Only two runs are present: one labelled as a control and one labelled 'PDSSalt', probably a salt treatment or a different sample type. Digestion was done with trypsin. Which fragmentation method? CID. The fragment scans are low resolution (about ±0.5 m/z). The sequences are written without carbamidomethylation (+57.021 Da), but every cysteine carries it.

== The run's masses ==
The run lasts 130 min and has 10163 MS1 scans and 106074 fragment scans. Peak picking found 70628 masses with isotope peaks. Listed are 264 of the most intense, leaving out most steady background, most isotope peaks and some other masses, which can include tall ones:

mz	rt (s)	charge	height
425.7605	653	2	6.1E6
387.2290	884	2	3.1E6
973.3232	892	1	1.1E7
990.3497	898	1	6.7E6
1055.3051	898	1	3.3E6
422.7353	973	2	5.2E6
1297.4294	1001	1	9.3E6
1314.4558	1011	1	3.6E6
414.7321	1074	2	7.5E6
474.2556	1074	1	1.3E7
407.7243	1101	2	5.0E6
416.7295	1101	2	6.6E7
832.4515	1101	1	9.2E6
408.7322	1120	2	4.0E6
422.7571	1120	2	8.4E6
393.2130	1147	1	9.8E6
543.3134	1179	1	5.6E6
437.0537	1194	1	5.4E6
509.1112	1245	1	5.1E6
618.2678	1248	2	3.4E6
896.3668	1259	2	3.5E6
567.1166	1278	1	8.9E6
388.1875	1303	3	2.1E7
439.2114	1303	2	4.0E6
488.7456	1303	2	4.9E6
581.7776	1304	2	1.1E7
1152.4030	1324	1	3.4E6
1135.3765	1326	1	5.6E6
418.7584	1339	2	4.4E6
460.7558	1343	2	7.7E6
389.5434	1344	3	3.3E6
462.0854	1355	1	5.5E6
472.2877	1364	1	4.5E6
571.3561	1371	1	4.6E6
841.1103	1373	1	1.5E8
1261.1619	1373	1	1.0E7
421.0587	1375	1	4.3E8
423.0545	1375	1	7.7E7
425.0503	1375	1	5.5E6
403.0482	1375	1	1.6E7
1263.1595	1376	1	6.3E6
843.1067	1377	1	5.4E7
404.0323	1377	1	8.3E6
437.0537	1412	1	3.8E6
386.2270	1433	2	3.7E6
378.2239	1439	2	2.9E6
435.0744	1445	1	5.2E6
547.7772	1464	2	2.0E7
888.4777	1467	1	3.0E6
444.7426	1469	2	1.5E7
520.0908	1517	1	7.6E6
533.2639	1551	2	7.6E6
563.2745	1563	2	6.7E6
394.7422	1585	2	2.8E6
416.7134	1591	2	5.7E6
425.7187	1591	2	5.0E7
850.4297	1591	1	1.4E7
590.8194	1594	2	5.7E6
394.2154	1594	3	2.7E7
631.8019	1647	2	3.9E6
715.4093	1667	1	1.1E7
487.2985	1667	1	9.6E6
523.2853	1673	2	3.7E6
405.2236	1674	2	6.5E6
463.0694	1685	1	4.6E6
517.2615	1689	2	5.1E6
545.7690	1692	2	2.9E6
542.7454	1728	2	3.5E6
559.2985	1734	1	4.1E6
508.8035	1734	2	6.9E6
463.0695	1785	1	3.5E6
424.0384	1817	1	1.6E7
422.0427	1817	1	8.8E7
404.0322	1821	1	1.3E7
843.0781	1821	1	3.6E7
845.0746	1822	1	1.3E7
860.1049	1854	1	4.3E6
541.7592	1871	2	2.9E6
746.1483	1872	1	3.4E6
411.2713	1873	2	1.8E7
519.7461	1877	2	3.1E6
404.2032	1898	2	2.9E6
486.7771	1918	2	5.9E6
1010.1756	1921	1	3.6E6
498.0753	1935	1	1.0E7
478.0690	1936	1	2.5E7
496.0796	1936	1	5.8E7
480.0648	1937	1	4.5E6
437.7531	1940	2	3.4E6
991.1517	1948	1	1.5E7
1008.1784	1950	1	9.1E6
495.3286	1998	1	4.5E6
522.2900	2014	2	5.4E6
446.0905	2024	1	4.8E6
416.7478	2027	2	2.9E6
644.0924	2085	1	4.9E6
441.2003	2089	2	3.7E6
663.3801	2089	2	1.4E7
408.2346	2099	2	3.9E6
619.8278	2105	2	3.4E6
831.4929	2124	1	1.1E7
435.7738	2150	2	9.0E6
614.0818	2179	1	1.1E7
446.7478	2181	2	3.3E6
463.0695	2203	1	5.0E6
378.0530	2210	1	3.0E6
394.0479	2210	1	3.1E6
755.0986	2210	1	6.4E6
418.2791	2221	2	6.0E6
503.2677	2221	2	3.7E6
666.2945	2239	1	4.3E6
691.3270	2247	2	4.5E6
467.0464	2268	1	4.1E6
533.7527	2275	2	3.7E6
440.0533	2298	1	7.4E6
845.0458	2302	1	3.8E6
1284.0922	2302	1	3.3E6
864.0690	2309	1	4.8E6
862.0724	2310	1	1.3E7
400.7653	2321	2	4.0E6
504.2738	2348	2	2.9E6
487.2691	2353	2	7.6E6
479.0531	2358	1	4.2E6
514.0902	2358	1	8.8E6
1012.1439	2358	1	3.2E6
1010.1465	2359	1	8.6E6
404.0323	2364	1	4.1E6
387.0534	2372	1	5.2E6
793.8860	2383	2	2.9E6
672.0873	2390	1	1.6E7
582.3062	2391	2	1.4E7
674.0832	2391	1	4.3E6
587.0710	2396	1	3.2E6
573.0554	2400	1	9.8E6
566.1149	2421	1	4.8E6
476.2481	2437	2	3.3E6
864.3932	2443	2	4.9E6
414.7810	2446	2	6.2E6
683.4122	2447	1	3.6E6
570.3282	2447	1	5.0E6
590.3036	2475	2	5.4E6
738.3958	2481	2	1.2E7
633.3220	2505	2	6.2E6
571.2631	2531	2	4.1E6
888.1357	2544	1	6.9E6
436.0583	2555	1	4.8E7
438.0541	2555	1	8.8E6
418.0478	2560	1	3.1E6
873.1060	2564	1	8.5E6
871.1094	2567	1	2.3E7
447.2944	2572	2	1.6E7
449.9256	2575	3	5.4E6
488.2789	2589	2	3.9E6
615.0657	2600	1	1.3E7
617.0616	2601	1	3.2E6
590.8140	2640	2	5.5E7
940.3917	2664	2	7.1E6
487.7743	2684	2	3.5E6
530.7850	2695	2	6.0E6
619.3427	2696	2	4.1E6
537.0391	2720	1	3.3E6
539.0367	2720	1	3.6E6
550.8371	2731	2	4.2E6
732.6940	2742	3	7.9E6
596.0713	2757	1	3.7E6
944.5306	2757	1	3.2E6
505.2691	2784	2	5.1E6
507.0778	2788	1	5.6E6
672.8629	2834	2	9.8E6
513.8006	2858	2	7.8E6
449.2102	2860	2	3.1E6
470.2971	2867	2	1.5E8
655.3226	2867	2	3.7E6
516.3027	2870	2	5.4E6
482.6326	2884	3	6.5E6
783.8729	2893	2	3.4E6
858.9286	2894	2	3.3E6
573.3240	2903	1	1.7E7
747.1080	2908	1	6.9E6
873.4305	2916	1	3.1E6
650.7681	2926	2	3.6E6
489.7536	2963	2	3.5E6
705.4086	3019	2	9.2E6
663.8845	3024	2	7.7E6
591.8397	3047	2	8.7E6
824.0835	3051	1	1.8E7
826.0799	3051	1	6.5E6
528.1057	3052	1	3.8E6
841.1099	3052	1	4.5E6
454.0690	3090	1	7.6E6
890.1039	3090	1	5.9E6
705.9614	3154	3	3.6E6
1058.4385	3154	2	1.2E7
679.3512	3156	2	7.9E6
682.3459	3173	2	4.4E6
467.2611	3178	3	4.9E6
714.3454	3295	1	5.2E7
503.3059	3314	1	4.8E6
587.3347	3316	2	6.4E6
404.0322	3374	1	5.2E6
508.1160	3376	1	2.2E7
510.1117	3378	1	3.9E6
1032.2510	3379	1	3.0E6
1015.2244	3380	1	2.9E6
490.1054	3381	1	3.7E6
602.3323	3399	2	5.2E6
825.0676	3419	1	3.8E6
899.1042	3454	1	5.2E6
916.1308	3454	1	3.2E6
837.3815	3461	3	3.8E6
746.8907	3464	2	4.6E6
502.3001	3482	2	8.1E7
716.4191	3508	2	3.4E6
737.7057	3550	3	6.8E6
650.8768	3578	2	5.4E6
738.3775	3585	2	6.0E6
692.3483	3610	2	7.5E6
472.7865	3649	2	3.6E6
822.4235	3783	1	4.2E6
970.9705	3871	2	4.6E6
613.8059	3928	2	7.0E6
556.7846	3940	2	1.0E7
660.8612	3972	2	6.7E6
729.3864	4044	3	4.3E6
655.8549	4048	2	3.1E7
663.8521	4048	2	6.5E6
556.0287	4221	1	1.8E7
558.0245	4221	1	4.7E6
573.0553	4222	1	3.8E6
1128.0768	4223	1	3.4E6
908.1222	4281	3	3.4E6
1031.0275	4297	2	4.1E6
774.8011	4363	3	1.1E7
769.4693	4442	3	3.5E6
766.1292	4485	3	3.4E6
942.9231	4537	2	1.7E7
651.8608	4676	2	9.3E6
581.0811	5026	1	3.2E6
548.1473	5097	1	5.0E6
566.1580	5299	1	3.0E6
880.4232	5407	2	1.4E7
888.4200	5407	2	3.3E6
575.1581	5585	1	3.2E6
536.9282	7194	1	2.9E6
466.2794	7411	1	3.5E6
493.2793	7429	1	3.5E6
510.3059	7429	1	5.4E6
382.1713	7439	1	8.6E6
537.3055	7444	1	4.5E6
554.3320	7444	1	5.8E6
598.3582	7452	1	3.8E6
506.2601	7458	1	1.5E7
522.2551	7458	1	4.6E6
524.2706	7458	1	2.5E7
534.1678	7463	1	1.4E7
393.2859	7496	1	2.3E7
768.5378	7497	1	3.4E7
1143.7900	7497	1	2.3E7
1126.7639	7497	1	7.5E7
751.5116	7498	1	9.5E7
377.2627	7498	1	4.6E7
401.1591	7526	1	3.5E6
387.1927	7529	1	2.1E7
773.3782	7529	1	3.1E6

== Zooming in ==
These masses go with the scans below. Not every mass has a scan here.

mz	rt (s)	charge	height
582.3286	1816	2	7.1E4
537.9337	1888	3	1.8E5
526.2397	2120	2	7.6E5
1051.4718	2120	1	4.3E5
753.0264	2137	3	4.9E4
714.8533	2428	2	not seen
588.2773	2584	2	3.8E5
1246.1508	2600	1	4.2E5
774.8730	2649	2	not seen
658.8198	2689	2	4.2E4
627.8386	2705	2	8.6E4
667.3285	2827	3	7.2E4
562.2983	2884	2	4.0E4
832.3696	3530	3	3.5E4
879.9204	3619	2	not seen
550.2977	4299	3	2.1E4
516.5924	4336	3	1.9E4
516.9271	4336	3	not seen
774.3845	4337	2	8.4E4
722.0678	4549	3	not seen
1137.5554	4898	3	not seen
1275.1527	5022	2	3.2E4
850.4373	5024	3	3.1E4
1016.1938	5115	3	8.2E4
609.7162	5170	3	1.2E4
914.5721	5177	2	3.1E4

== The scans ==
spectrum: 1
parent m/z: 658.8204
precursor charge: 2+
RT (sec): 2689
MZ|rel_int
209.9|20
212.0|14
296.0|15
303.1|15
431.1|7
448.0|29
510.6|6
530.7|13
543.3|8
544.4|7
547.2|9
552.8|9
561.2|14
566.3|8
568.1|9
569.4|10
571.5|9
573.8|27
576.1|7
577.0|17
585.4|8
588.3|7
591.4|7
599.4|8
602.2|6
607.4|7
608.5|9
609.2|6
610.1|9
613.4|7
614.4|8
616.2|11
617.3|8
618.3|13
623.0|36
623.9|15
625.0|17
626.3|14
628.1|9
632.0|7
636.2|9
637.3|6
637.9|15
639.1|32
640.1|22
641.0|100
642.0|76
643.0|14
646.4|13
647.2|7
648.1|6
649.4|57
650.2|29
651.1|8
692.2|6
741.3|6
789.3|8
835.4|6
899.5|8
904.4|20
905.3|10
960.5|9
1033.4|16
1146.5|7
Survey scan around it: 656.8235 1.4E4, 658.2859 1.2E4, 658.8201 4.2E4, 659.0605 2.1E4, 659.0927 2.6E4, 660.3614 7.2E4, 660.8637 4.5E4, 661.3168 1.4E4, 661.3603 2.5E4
Interpreted peaks: 649.4: parent-H2O^2; 573.8: y9^2; 904.4: y7; 1033.4: y8; 303.1: y2; 905.3: y7+i; 547.2: y4; 899.5: b8; 789.3: y6; 1146.5: y9; 609.2: y10^2
Leading candidate: VAIEDEIEDQR
Confidence: probable

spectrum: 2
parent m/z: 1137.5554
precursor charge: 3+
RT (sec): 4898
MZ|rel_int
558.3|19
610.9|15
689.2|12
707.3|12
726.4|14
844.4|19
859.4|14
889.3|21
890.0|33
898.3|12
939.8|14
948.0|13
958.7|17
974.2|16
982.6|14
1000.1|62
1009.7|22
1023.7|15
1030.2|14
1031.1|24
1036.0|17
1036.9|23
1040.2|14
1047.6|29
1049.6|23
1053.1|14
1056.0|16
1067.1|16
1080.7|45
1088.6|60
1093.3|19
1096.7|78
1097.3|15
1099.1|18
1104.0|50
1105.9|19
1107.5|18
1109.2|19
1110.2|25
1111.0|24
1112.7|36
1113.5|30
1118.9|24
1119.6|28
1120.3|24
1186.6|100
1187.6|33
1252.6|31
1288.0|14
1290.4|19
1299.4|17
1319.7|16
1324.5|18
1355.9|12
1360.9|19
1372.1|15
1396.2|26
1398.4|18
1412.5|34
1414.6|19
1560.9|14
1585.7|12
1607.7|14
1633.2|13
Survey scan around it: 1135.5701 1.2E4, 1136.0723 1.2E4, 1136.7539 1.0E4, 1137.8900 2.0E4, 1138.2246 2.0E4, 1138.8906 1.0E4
Interpreted peaks: 1186.6: y13; 1000.1: y20^2; 1104.0: b21-H2O^2; 1112.7: b21^2; 1412.5: b14; 1187.6: y13+i; 1252.6: b24-H2O^2; 1047.6: b20-H2O^2 or y21-H2O^2; 1396.2: b27^2; 889.3: y10; 844.4: y17^2; 1299.4: b13; 1288.0: b25-H2O^2; 1560.9: b31^2; 1633.2: b33^2; 689.2: b7
Leading candidate: ACTALGDHGEESALPTLWDSLPSIAVVGGQSSGK
Confidence: probable

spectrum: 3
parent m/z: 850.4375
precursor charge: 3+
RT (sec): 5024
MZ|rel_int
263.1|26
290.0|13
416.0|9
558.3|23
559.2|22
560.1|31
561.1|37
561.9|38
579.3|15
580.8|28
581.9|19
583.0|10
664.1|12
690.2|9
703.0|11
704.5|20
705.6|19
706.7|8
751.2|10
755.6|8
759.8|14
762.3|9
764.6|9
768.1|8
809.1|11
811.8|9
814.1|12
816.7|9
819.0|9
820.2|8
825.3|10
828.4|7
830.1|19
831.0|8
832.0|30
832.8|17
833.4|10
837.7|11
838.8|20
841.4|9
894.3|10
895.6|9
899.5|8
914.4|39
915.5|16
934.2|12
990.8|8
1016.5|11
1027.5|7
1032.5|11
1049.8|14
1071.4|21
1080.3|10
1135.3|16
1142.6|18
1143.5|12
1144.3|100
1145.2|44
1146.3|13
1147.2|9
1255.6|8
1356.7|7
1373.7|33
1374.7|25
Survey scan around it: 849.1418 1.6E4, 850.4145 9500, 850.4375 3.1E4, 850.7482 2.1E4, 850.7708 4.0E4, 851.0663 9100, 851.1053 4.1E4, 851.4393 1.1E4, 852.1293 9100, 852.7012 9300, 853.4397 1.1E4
Interpreted peaks: 1144.3: b22^2; 1373.7: b13; 263.1: y2; 1374.7: b13+i; 1135.3: b22-H2O^2; 579.3: y5; 759.8: y14^2; 809.1: y15^2; 1016.5: y10; 703.0: y13^2; 1032.5: b10; 894.3: y17^2 or b17^2; 1080.3: b21^2; 762.3: b7; 1027.5: b20-H2O^2; 1356.7: b13-NH3
Leading candidate: LMTSELSGNVIDICPVGALTSKPF
Confidence: probable

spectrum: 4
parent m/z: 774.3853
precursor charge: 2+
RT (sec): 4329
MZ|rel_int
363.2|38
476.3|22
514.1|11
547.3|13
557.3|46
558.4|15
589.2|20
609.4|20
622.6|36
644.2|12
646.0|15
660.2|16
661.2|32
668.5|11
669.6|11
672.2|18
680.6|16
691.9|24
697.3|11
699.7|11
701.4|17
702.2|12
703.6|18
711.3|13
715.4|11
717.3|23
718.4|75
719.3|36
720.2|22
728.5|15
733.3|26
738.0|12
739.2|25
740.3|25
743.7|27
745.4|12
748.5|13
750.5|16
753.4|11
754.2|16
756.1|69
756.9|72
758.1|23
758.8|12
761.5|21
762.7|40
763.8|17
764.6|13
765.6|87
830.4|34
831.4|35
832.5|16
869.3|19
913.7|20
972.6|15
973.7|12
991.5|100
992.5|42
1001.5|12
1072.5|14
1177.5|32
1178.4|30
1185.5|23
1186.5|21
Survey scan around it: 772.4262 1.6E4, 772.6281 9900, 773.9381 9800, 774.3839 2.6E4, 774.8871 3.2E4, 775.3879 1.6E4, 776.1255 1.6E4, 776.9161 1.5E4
Interpreted peaks: 991.5: y9; 765.6: parent-H2O^2; 718.4: y7; 557.3: b5; 992.5: y9+i; 363.2: y3; 719.3: y7+i; 831.4: y8; 830.4: b7; 1177.5: y10; 661.2: y6; 1178.4: y10+i; 1185.5: b11; 717.3: b6; 476.3: y4; 1186.5: b11+i; 832.5: y8+i; 646.0: y11^2; 558.4: b5+i; 1072.5: b10; 547.3: y5; 1001.5: b9
Leading candidate: ADALWCLGNALTSR
Confidence: confident

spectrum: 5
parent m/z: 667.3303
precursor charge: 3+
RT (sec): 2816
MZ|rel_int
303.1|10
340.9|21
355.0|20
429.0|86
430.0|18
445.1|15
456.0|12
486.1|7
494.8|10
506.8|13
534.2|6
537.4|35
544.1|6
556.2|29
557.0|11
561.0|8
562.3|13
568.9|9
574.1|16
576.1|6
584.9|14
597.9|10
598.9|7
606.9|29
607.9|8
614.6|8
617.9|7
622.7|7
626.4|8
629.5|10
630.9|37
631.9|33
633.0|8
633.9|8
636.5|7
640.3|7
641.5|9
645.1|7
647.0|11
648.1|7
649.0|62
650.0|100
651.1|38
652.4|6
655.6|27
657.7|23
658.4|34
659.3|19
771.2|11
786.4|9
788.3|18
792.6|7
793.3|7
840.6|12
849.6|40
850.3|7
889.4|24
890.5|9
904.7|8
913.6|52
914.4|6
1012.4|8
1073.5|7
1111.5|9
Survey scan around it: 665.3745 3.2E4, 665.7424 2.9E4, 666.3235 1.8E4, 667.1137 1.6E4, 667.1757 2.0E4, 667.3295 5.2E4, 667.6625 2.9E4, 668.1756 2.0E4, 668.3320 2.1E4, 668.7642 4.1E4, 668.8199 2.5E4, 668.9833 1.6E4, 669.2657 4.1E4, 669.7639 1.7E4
Interpreted peaks: 913.6: b16^2; 849.6: b15^2; 556.2: b10^2; 606.9: b11^2; 889.4: y7; 788.3: y6; 506.8: b9^2; 840.6: b15-H2O^2; 303.1: y2; 494.8: y8^2; 597.9: b11-H2O^2; 1111.5: b10; 890.5: y7+i; 786.4: b7; 1012.4: b9; 544.1: y4
Leading candidate: AHVSIYDPEVTEDQIQR
Confidence: confident

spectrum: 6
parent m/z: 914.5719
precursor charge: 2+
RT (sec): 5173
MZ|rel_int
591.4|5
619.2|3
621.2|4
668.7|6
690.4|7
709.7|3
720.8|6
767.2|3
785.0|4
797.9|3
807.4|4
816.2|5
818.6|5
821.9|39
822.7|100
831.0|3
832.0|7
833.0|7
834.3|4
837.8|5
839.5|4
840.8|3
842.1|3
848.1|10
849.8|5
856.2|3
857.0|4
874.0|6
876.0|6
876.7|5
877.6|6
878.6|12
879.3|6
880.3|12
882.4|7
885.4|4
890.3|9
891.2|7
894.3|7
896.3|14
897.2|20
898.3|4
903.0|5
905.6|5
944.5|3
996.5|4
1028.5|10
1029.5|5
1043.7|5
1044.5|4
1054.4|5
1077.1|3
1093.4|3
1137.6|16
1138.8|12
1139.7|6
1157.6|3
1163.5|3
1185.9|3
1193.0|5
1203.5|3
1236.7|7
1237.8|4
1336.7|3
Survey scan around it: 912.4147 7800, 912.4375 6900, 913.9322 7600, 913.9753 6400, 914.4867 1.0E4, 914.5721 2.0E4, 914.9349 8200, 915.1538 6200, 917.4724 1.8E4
Interpreted peaks: 821.9: y16^2; 1137.6: y11; 1138.8: y11+i; 882.4: b9-H2O; 690.4: b7; 1236.7: y12; 591.4: b6; 1237.8: y12+i
Leading candidate: IAPPLVVPLPTGELLLGK isolated at M+1
Confidence: unlikely

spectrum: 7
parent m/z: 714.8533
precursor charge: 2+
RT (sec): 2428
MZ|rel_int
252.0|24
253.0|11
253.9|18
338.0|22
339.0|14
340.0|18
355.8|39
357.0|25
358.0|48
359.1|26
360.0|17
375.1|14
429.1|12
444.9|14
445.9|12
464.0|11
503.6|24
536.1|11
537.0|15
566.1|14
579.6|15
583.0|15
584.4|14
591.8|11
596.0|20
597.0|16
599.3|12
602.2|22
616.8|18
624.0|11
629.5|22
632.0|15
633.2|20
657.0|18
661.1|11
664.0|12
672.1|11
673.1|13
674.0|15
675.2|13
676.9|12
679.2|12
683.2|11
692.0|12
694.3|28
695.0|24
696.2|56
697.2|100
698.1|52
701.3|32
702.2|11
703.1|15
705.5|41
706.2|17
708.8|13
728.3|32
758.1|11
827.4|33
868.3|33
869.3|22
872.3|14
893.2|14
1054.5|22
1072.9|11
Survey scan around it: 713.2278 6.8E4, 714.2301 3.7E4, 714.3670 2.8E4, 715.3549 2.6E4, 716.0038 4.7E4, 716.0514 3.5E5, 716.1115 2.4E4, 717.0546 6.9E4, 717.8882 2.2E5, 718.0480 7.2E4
Interpreted peaks: 705.5: parent-H2O^2; 827.4: y7; 701.3: b6; 728.3: y6; 602.2: b5; 1054.5: y9; 584.4: b5-H2O; 375.1: b3; 591.8: y10^2; 702.2: b6+i
Leading candidate: FVQQVVSEDYSK
Confidence: probable

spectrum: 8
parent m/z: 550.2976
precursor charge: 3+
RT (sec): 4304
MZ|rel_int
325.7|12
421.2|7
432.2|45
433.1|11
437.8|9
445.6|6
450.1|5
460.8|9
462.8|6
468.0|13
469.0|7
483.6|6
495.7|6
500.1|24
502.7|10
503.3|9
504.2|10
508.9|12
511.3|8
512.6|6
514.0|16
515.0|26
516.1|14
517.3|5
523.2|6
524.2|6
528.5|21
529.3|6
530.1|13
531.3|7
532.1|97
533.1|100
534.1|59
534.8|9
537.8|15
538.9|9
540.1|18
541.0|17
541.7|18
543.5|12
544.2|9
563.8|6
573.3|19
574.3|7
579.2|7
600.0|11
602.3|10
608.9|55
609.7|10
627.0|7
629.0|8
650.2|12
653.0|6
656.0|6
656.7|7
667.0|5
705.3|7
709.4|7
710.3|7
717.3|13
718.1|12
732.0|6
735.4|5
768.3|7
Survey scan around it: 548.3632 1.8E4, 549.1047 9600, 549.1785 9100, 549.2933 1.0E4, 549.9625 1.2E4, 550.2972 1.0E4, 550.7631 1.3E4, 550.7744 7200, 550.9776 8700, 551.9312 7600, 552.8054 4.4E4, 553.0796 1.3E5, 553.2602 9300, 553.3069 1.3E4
Interpreted peaks: 608.9: b11^2; 432.2: y4; 500.1: b9^2; 573.3: b10^2; 717.3: y13^2; 650.2: y6; 433.1: y4+i; 602.3: y11^2; 544.2: parent-H2O^3; 503.3: y5; 653.0: y12^2
Leading candidate: TIETFPPIVFAGEAR isolated at M+1
Confidence: likely

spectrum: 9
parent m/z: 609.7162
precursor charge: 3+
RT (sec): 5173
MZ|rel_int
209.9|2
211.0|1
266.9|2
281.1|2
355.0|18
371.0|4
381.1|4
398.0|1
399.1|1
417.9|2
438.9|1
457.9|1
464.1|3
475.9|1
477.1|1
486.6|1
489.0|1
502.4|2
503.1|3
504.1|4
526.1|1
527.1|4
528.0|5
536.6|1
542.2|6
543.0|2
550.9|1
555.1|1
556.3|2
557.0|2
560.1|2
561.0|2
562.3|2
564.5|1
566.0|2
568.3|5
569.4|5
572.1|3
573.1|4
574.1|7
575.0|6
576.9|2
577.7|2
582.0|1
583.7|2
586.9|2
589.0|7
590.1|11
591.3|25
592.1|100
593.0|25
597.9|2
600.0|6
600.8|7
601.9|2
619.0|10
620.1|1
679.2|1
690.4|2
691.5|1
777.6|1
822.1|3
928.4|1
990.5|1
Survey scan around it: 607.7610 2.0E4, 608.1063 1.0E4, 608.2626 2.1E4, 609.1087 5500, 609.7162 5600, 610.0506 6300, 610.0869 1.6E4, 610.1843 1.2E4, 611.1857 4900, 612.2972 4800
Interpreted peaks: 591.3: b6; 619.0: y12^2; 822.1: y16^2
Leading candidate: IAPPLVVPLPTGELLLGK
Confidence: probable

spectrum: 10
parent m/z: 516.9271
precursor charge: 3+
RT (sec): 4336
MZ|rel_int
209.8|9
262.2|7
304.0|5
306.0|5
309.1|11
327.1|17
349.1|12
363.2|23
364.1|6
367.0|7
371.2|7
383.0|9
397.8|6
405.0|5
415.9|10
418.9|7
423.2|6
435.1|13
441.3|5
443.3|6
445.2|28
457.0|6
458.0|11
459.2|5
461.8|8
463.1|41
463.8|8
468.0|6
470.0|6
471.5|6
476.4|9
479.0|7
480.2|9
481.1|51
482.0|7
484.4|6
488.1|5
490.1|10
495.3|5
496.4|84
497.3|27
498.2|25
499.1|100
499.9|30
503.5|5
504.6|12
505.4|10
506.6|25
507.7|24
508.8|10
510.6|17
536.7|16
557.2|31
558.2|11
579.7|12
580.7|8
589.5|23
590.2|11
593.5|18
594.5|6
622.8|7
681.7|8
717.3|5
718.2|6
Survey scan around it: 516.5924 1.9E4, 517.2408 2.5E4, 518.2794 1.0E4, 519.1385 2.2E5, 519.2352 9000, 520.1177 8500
Interpreted peaks: 496.4: y9^2; 557.2: b5; 589.5: y10^2; 363.2: y3; 593.5: b11^2; 510.6: parent-H2O^3; 536.7: b10^2; 558.2: b5+i; 415.9: b7^2; 476.4: y4; 262.2: y2; 371.2: b4; 364.1: y3+i; 717.3: b6
Leading candidate: ADALWCLGNALTSR isolated at M+1
Confidence: confident

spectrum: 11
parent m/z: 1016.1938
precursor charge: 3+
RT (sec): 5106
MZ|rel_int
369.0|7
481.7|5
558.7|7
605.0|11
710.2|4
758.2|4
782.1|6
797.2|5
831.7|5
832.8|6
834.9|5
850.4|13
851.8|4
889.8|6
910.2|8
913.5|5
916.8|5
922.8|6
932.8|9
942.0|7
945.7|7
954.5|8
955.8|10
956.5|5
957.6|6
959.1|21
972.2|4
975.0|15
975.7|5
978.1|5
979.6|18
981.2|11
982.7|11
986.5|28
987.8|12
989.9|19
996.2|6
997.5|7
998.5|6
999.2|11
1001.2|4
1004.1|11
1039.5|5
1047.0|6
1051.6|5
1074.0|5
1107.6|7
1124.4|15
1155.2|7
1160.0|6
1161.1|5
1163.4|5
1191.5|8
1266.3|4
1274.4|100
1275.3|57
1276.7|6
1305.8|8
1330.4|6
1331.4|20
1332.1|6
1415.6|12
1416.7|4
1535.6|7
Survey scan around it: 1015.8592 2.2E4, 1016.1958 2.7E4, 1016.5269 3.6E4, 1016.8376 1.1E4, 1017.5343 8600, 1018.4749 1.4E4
Interpreted peaks: 1274.4: y24^2; 986.5: y10; 989.9: y19^2; 1415.6: y27^2; 981.2: b18^2; 1160.0: y22^2; 1051.6: b10-NH3
Leading candidate: QSGIIPMLDLAQQQHGGWVPVAAMDAIAK isolated at M+1
Confidence: probable

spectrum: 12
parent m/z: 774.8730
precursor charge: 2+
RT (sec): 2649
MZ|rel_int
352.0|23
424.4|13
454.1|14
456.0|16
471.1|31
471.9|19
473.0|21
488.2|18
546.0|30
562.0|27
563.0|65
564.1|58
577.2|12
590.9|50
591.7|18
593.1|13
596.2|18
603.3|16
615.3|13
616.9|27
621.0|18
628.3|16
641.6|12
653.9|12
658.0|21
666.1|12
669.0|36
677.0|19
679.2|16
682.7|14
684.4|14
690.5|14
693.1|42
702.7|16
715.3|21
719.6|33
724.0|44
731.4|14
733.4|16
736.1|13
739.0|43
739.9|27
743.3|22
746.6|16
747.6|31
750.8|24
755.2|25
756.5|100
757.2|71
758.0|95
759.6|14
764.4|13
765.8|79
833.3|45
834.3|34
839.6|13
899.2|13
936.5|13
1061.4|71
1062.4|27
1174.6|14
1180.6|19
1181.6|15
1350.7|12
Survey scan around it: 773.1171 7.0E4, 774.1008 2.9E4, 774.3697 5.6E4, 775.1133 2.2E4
Interpreted peaks: 765.8: parent-H2O^2; 833.3: y7; 724.0: y13^2; 719.6: y6; 715.3: b7; 488.2: b5; 577.2: y4
Leading candidate: TPSTTNINAADWEK isolated at M+1
Confidence: unlikely

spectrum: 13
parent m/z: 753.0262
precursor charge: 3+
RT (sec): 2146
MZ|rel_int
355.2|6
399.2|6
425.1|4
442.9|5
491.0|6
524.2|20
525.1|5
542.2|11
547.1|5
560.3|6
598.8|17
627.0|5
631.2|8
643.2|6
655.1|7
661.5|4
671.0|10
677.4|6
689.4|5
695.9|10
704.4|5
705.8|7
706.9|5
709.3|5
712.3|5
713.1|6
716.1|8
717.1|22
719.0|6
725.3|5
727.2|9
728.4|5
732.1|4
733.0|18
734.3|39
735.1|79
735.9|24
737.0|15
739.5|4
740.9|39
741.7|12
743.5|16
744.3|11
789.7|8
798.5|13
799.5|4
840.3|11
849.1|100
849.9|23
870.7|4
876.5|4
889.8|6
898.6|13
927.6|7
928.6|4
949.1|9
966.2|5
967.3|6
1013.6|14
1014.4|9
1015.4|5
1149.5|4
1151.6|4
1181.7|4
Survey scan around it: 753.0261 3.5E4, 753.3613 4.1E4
Interpreted peaks: 849.1: y16^2; 734.3: y14^2; 598.8: y11^2; 1013.6: y19^2; 898.6: y17^2; 798.5: y15^2; 542.2: b5-H2O; 949.1: y18^2; 705.8: y13^2; 560.3: b5
Leading candidate: ETETVTQGTLPVQDEHGADTK isolated at M+1
Confidence: confident

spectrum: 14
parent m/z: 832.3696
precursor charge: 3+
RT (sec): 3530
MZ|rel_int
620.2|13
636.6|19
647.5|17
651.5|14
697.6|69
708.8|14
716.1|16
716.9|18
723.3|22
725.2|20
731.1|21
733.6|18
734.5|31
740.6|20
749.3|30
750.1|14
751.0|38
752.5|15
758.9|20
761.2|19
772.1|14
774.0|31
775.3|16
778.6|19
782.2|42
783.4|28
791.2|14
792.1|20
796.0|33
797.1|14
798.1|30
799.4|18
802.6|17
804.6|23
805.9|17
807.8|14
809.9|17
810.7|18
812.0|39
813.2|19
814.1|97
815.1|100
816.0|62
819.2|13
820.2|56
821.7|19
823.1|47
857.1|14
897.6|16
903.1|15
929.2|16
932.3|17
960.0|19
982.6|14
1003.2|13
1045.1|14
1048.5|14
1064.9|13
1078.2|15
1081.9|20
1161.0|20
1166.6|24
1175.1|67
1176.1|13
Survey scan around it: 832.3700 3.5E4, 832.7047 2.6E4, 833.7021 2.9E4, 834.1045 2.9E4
Interpreted peaks: 1175.1: b20^2; 782.2: y13^2; 749.3: y6; 960.0: y16^2; 809.9: b14^2; 903.1: y15^2; 750.1: y6+i; 620.2: y5; 819.2: b7
Leading candidate: DIANYNQLDNQEEAQEETGWK
Confidence: probable

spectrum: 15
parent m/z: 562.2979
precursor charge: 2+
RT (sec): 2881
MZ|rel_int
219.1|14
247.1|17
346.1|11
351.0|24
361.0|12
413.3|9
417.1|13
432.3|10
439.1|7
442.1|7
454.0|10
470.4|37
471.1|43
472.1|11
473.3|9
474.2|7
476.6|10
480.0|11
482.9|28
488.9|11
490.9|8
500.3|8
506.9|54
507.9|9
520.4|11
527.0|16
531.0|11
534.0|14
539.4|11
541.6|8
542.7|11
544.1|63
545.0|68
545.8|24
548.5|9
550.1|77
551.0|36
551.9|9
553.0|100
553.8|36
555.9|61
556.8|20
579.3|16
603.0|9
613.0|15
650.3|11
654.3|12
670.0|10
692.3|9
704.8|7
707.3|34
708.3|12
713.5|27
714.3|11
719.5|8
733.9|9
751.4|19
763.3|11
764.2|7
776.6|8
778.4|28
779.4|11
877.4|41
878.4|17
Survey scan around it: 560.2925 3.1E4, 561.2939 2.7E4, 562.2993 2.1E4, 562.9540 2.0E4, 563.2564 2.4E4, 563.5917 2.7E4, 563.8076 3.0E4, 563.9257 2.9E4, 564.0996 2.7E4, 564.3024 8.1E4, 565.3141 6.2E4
Interpreted peaks: 553.0: parent-H2O^2; 877.4: y9; 707.3: y7; 778.4: y8; 247.1: b2; 878.4: y9+i; 579.3: y5; 219.1: a2; 417.1: b4; 708.3: y7+i; 361.0: y3; 488.9: y10^2; 779.4: y8+i; 763.3: b8; 650.3: y6; 346.1: b3; 432.3: y4; 692.3: b7; 474.2: b5; 439.1: y9^2; 764.2: b8+i
Leading candidate: FVVAGAFAGER
Confidence: confident

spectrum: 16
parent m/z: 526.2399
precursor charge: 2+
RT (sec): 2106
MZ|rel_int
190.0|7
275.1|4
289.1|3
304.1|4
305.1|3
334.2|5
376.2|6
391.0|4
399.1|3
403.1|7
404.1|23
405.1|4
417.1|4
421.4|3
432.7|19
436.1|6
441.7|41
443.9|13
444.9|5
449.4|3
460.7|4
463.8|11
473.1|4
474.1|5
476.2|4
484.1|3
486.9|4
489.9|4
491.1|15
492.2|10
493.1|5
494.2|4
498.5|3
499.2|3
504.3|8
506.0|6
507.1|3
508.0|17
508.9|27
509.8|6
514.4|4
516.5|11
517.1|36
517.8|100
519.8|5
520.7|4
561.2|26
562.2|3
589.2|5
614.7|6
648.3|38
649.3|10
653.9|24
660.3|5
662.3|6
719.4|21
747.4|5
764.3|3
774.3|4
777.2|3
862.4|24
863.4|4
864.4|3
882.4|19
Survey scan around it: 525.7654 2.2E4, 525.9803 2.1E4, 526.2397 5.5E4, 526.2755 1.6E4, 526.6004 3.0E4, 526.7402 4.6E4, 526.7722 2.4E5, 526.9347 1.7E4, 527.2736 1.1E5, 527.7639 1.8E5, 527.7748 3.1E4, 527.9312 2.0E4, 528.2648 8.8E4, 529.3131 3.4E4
Interpreted peaks: 648.3: y8; 517.1: parent-H2O^2; 561.2: y7; 862.4: y10; 404.1: b3; 491.1: b4; 649.3: b6; 504.3: y6; 190.0: b1; 403.1: y5; 376.2: a3; 747.4: y9; 863.4: y10+i; 405.1: b3+i; 473.1: b4-H2O; 275.1: y3; 305.1: b2; 562.2: y7+i; 777.2: b8
Leading candidate: (+42.01)-M(+15.99)DVSGTGAGAK
Confidence: confident

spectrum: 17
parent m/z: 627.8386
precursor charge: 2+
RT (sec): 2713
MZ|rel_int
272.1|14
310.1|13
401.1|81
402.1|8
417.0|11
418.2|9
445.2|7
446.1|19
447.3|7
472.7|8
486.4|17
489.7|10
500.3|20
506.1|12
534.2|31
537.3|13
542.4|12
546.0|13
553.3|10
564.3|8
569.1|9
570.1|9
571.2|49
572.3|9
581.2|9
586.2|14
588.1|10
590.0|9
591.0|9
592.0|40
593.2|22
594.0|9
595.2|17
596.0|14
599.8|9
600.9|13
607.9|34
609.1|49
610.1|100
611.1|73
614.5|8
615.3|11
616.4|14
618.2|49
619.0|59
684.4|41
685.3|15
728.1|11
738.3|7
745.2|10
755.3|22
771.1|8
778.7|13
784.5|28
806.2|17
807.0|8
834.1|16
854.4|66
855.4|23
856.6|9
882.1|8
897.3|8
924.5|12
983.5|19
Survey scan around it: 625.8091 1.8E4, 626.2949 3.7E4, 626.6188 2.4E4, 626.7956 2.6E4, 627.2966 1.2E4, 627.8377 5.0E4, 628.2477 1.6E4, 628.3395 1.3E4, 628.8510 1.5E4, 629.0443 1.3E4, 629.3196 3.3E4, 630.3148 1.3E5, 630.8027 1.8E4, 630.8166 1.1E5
Interpreted peaks: 401.1: y3; 854.4: b8; 619.0: parent-H2O^2; 571.2: y5; 684.4: y6; 855.4: b8+i; 755.3: b7; 500.3: y4; 983.5: b9; 685.3: y6+i; 272.1: y2; 572.3: y5+i; 402.1: y3+i; 738.3: b7-NH3
Leading candidate: AEEQLLAVEPR
Confidence: confident

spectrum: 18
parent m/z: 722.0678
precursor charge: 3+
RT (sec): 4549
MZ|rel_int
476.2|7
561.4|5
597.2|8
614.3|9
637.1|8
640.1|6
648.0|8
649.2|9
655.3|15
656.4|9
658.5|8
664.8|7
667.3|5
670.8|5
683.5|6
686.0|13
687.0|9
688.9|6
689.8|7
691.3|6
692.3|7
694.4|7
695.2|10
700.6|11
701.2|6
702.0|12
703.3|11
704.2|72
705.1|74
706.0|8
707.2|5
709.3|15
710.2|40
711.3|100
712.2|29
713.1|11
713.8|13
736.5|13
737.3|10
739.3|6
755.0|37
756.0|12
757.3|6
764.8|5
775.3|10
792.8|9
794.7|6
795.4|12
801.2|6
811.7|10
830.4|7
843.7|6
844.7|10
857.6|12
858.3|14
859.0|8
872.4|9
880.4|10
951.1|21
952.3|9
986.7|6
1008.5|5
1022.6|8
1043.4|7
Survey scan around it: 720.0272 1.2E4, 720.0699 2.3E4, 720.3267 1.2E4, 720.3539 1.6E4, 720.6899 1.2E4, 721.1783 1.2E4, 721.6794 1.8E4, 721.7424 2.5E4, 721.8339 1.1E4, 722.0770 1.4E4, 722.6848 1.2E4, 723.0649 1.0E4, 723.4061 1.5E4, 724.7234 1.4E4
Interpreted peaks: 704.2: y6; 880.4: b11 or b21^2; 695.2: b17^2; 775.3: y7; 872.4: y8; 649.2: b8-H2O; 1022.6: b13; 1043.4: y10; 561.4: b14^2; 667.3: b8
Leading candidate: IAAGLIAGGVGAAVGNPADLAMVR
Confidence: probable

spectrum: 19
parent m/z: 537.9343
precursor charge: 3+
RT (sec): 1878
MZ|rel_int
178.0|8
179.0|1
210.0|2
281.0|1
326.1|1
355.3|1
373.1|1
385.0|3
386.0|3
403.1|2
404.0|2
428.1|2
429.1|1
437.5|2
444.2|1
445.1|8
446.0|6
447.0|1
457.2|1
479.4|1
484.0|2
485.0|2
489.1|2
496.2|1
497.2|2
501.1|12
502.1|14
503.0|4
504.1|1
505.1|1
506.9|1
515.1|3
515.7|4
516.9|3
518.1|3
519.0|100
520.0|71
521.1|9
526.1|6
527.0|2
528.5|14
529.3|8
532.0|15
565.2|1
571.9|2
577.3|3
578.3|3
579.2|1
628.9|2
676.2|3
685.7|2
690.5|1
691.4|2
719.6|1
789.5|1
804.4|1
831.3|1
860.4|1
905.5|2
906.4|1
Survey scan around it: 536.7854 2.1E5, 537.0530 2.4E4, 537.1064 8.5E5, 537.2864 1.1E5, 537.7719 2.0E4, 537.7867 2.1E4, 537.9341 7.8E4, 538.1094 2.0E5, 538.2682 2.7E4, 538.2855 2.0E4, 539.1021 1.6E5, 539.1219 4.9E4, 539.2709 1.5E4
Interpreted peaks: nothing assigned
Leading candidate: no reliable match

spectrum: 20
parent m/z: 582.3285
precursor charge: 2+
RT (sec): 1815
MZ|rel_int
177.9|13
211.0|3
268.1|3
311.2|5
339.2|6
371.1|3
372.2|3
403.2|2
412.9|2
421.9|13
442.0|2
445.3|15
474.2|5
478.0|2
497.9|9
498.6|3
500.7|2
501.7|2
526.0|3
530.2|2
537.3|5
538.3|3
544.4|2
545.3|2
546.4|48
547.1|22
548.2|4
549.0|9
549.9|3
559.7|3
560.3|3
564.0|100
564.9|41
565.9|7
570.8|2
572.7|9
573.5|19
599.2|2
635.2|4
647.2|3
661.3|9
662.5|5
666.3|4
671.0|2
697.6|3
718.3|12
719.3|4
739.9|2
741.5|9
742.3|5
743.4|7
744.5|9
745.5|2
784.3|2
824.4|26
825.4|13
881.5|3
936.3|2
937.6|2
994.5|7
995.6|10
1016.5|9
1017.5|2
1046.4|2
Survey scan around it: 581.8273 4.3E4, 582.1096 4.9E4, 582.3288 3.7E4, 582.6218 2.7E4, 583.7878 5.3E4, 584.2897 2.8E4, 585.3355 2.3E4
Interpreted peaks: 546.4: y10^2; 824.4: y7; 445.3: y4; 825.4: y7+i; 718.3: b7; 497.9: y9^2; 661.3: y6; 572.7: parent-H2O^2; 1016.5: b10; 994.5: y9; 339.2: b4; 474.2: a5; 311.2: a4; 719.3: b7+i; 560.3: y5; 1017.5: b10+i; 937.6: y8
Leading candidate: APGLYTDIGKK isolated at M+1
Confidence: confident

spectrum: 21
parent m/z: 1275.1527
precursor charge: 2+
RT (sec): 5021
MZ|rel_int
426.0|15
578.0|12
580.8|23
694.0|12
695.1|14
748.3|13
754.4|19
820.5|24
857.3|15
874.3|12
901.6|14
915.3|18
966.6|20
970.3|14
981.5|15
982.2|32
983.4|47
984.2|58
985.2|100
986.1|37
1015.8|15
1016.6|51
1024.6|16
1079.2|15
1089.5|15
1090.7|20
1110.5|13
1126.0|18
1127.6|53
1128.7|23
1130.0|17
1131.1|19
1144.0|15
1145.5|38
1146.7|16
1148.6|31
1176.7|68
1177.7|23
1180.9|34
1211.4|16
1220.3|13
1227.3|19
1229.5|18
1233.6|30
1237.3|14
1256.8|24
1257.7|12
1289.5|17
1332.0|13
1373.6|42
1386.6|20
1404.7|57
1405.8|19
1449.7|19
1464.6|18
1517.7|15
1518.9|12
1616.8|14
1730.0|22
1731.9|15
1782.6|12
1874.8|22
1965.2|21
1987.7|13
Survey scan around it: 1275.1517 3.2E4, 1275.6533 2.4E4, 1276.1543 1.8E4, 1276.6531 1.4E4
Interpreted peaks: 1176.7: y11; 1404.7: y13; 1127.6: b11-H2O; 1016.6: y10; 1373.6: b13; 1145.5: b11; 820.5: y8; 1128.7: b11-H2O+i; 1177.7: y11+i; 1874.8: y18; 1730.0: b16; 1386.6: y13-H2O; 1405.8: y13+i; 915.3: b9-H2O; 1289.5: y12; 1146.7: b11+i; 1517.7: y14; 1616.8: y15; 694.0: y13-H2O^2
Leading candidate: LMTSELSGNVIDICPVGALTSKPF
Confidence: probable

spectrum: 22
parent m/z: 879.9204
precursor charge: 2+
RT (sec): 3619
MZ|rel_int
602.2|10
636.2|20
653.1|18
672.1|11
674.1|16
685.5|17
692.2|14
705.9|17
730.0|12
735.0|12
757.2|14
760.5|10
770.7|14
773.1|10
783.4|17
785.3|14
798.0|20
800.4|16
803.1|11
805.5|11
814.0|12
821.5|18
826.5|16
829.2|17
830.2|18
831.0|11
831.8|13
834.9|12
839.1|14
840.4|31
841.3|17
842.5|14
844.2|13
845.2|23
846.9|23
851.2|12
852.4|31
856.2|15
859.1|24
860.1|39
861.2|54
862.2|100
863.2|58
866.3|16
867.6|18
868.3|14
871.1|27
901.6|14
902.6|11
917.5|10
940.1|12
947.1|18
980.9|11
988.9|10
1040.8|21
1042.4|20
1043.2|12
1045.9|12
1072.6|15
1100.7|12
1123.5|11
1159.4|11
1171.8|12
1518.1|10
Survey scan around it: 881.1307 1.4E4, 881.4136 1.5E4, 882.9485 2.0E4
Interpreted peaks: 840.4: y7; 871.1: parent-H2O^2; 636.2: y5; 841.3: y7+i; 783.4: y6; 685.5: y12^2; 1123.5: b10
Leading candidate: NQFVETTVGFDTICK
Confidence: probable

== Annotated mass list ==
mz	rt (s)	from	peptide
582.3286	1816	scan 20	APGLYTDIGKK isolated at M+1
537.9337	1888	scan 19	no label
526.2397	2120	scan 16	(+42.01)-M(+15.99)DVSGTGAGAK
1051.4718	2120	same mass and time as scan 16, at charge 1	(+42.01)-M(+15.99)DVSGTGAGAK
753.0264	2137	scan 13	ETETVTQGTLPVQDEHGADTK isolated at M+1
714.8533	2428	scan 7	FVQQVVSEDYSK
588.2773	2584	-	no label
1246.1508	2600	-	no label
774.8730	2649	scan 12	TPSTTNINAADWEK isolated at M+1 (only a guess)
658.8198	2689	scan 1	VAIEDEIEDQR
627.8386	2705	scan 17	AEEQLLAVEPR
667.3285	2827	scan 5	AHVSIYDPEVTEDQIQR
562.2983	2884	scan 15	FVVAGAFAGER
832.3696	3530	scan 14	DIANYNQLDNQEEAQEETGWK
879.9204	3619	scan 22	NQFVETTVGFDTICK
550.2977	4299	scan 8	TIETFPPIVFAGEAR isolated at M+1 (uncertain)
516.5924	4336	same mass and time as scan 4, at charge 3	ADALWCLGNALTSR
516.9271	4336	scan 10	ADALWCLGNALTSR isolated at M+1
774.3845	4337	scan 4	ADALWCLGNALTSR
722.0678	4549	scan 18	IAAGLIAGGVGAAVGNPADLAMVR
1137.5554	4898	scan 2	ACTALGDHGEESALPTLWDSLPSIAVVGGQSSGK
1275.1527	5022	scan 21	LMTSELSGNVIDICPVGALTSKPF
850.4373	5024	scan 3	LMTSELSGNVIDICPVGALTSKPF
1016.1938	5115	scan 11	QSGIIPMLDLAQQQHGGWVPVAAMDAIAK isolated at M+1
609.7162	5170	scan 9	IAPPLVVPLPTGELLLGK
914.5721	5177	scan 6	IAPPLVVPLPTGELLLGK isolated at M+1 (only a guess)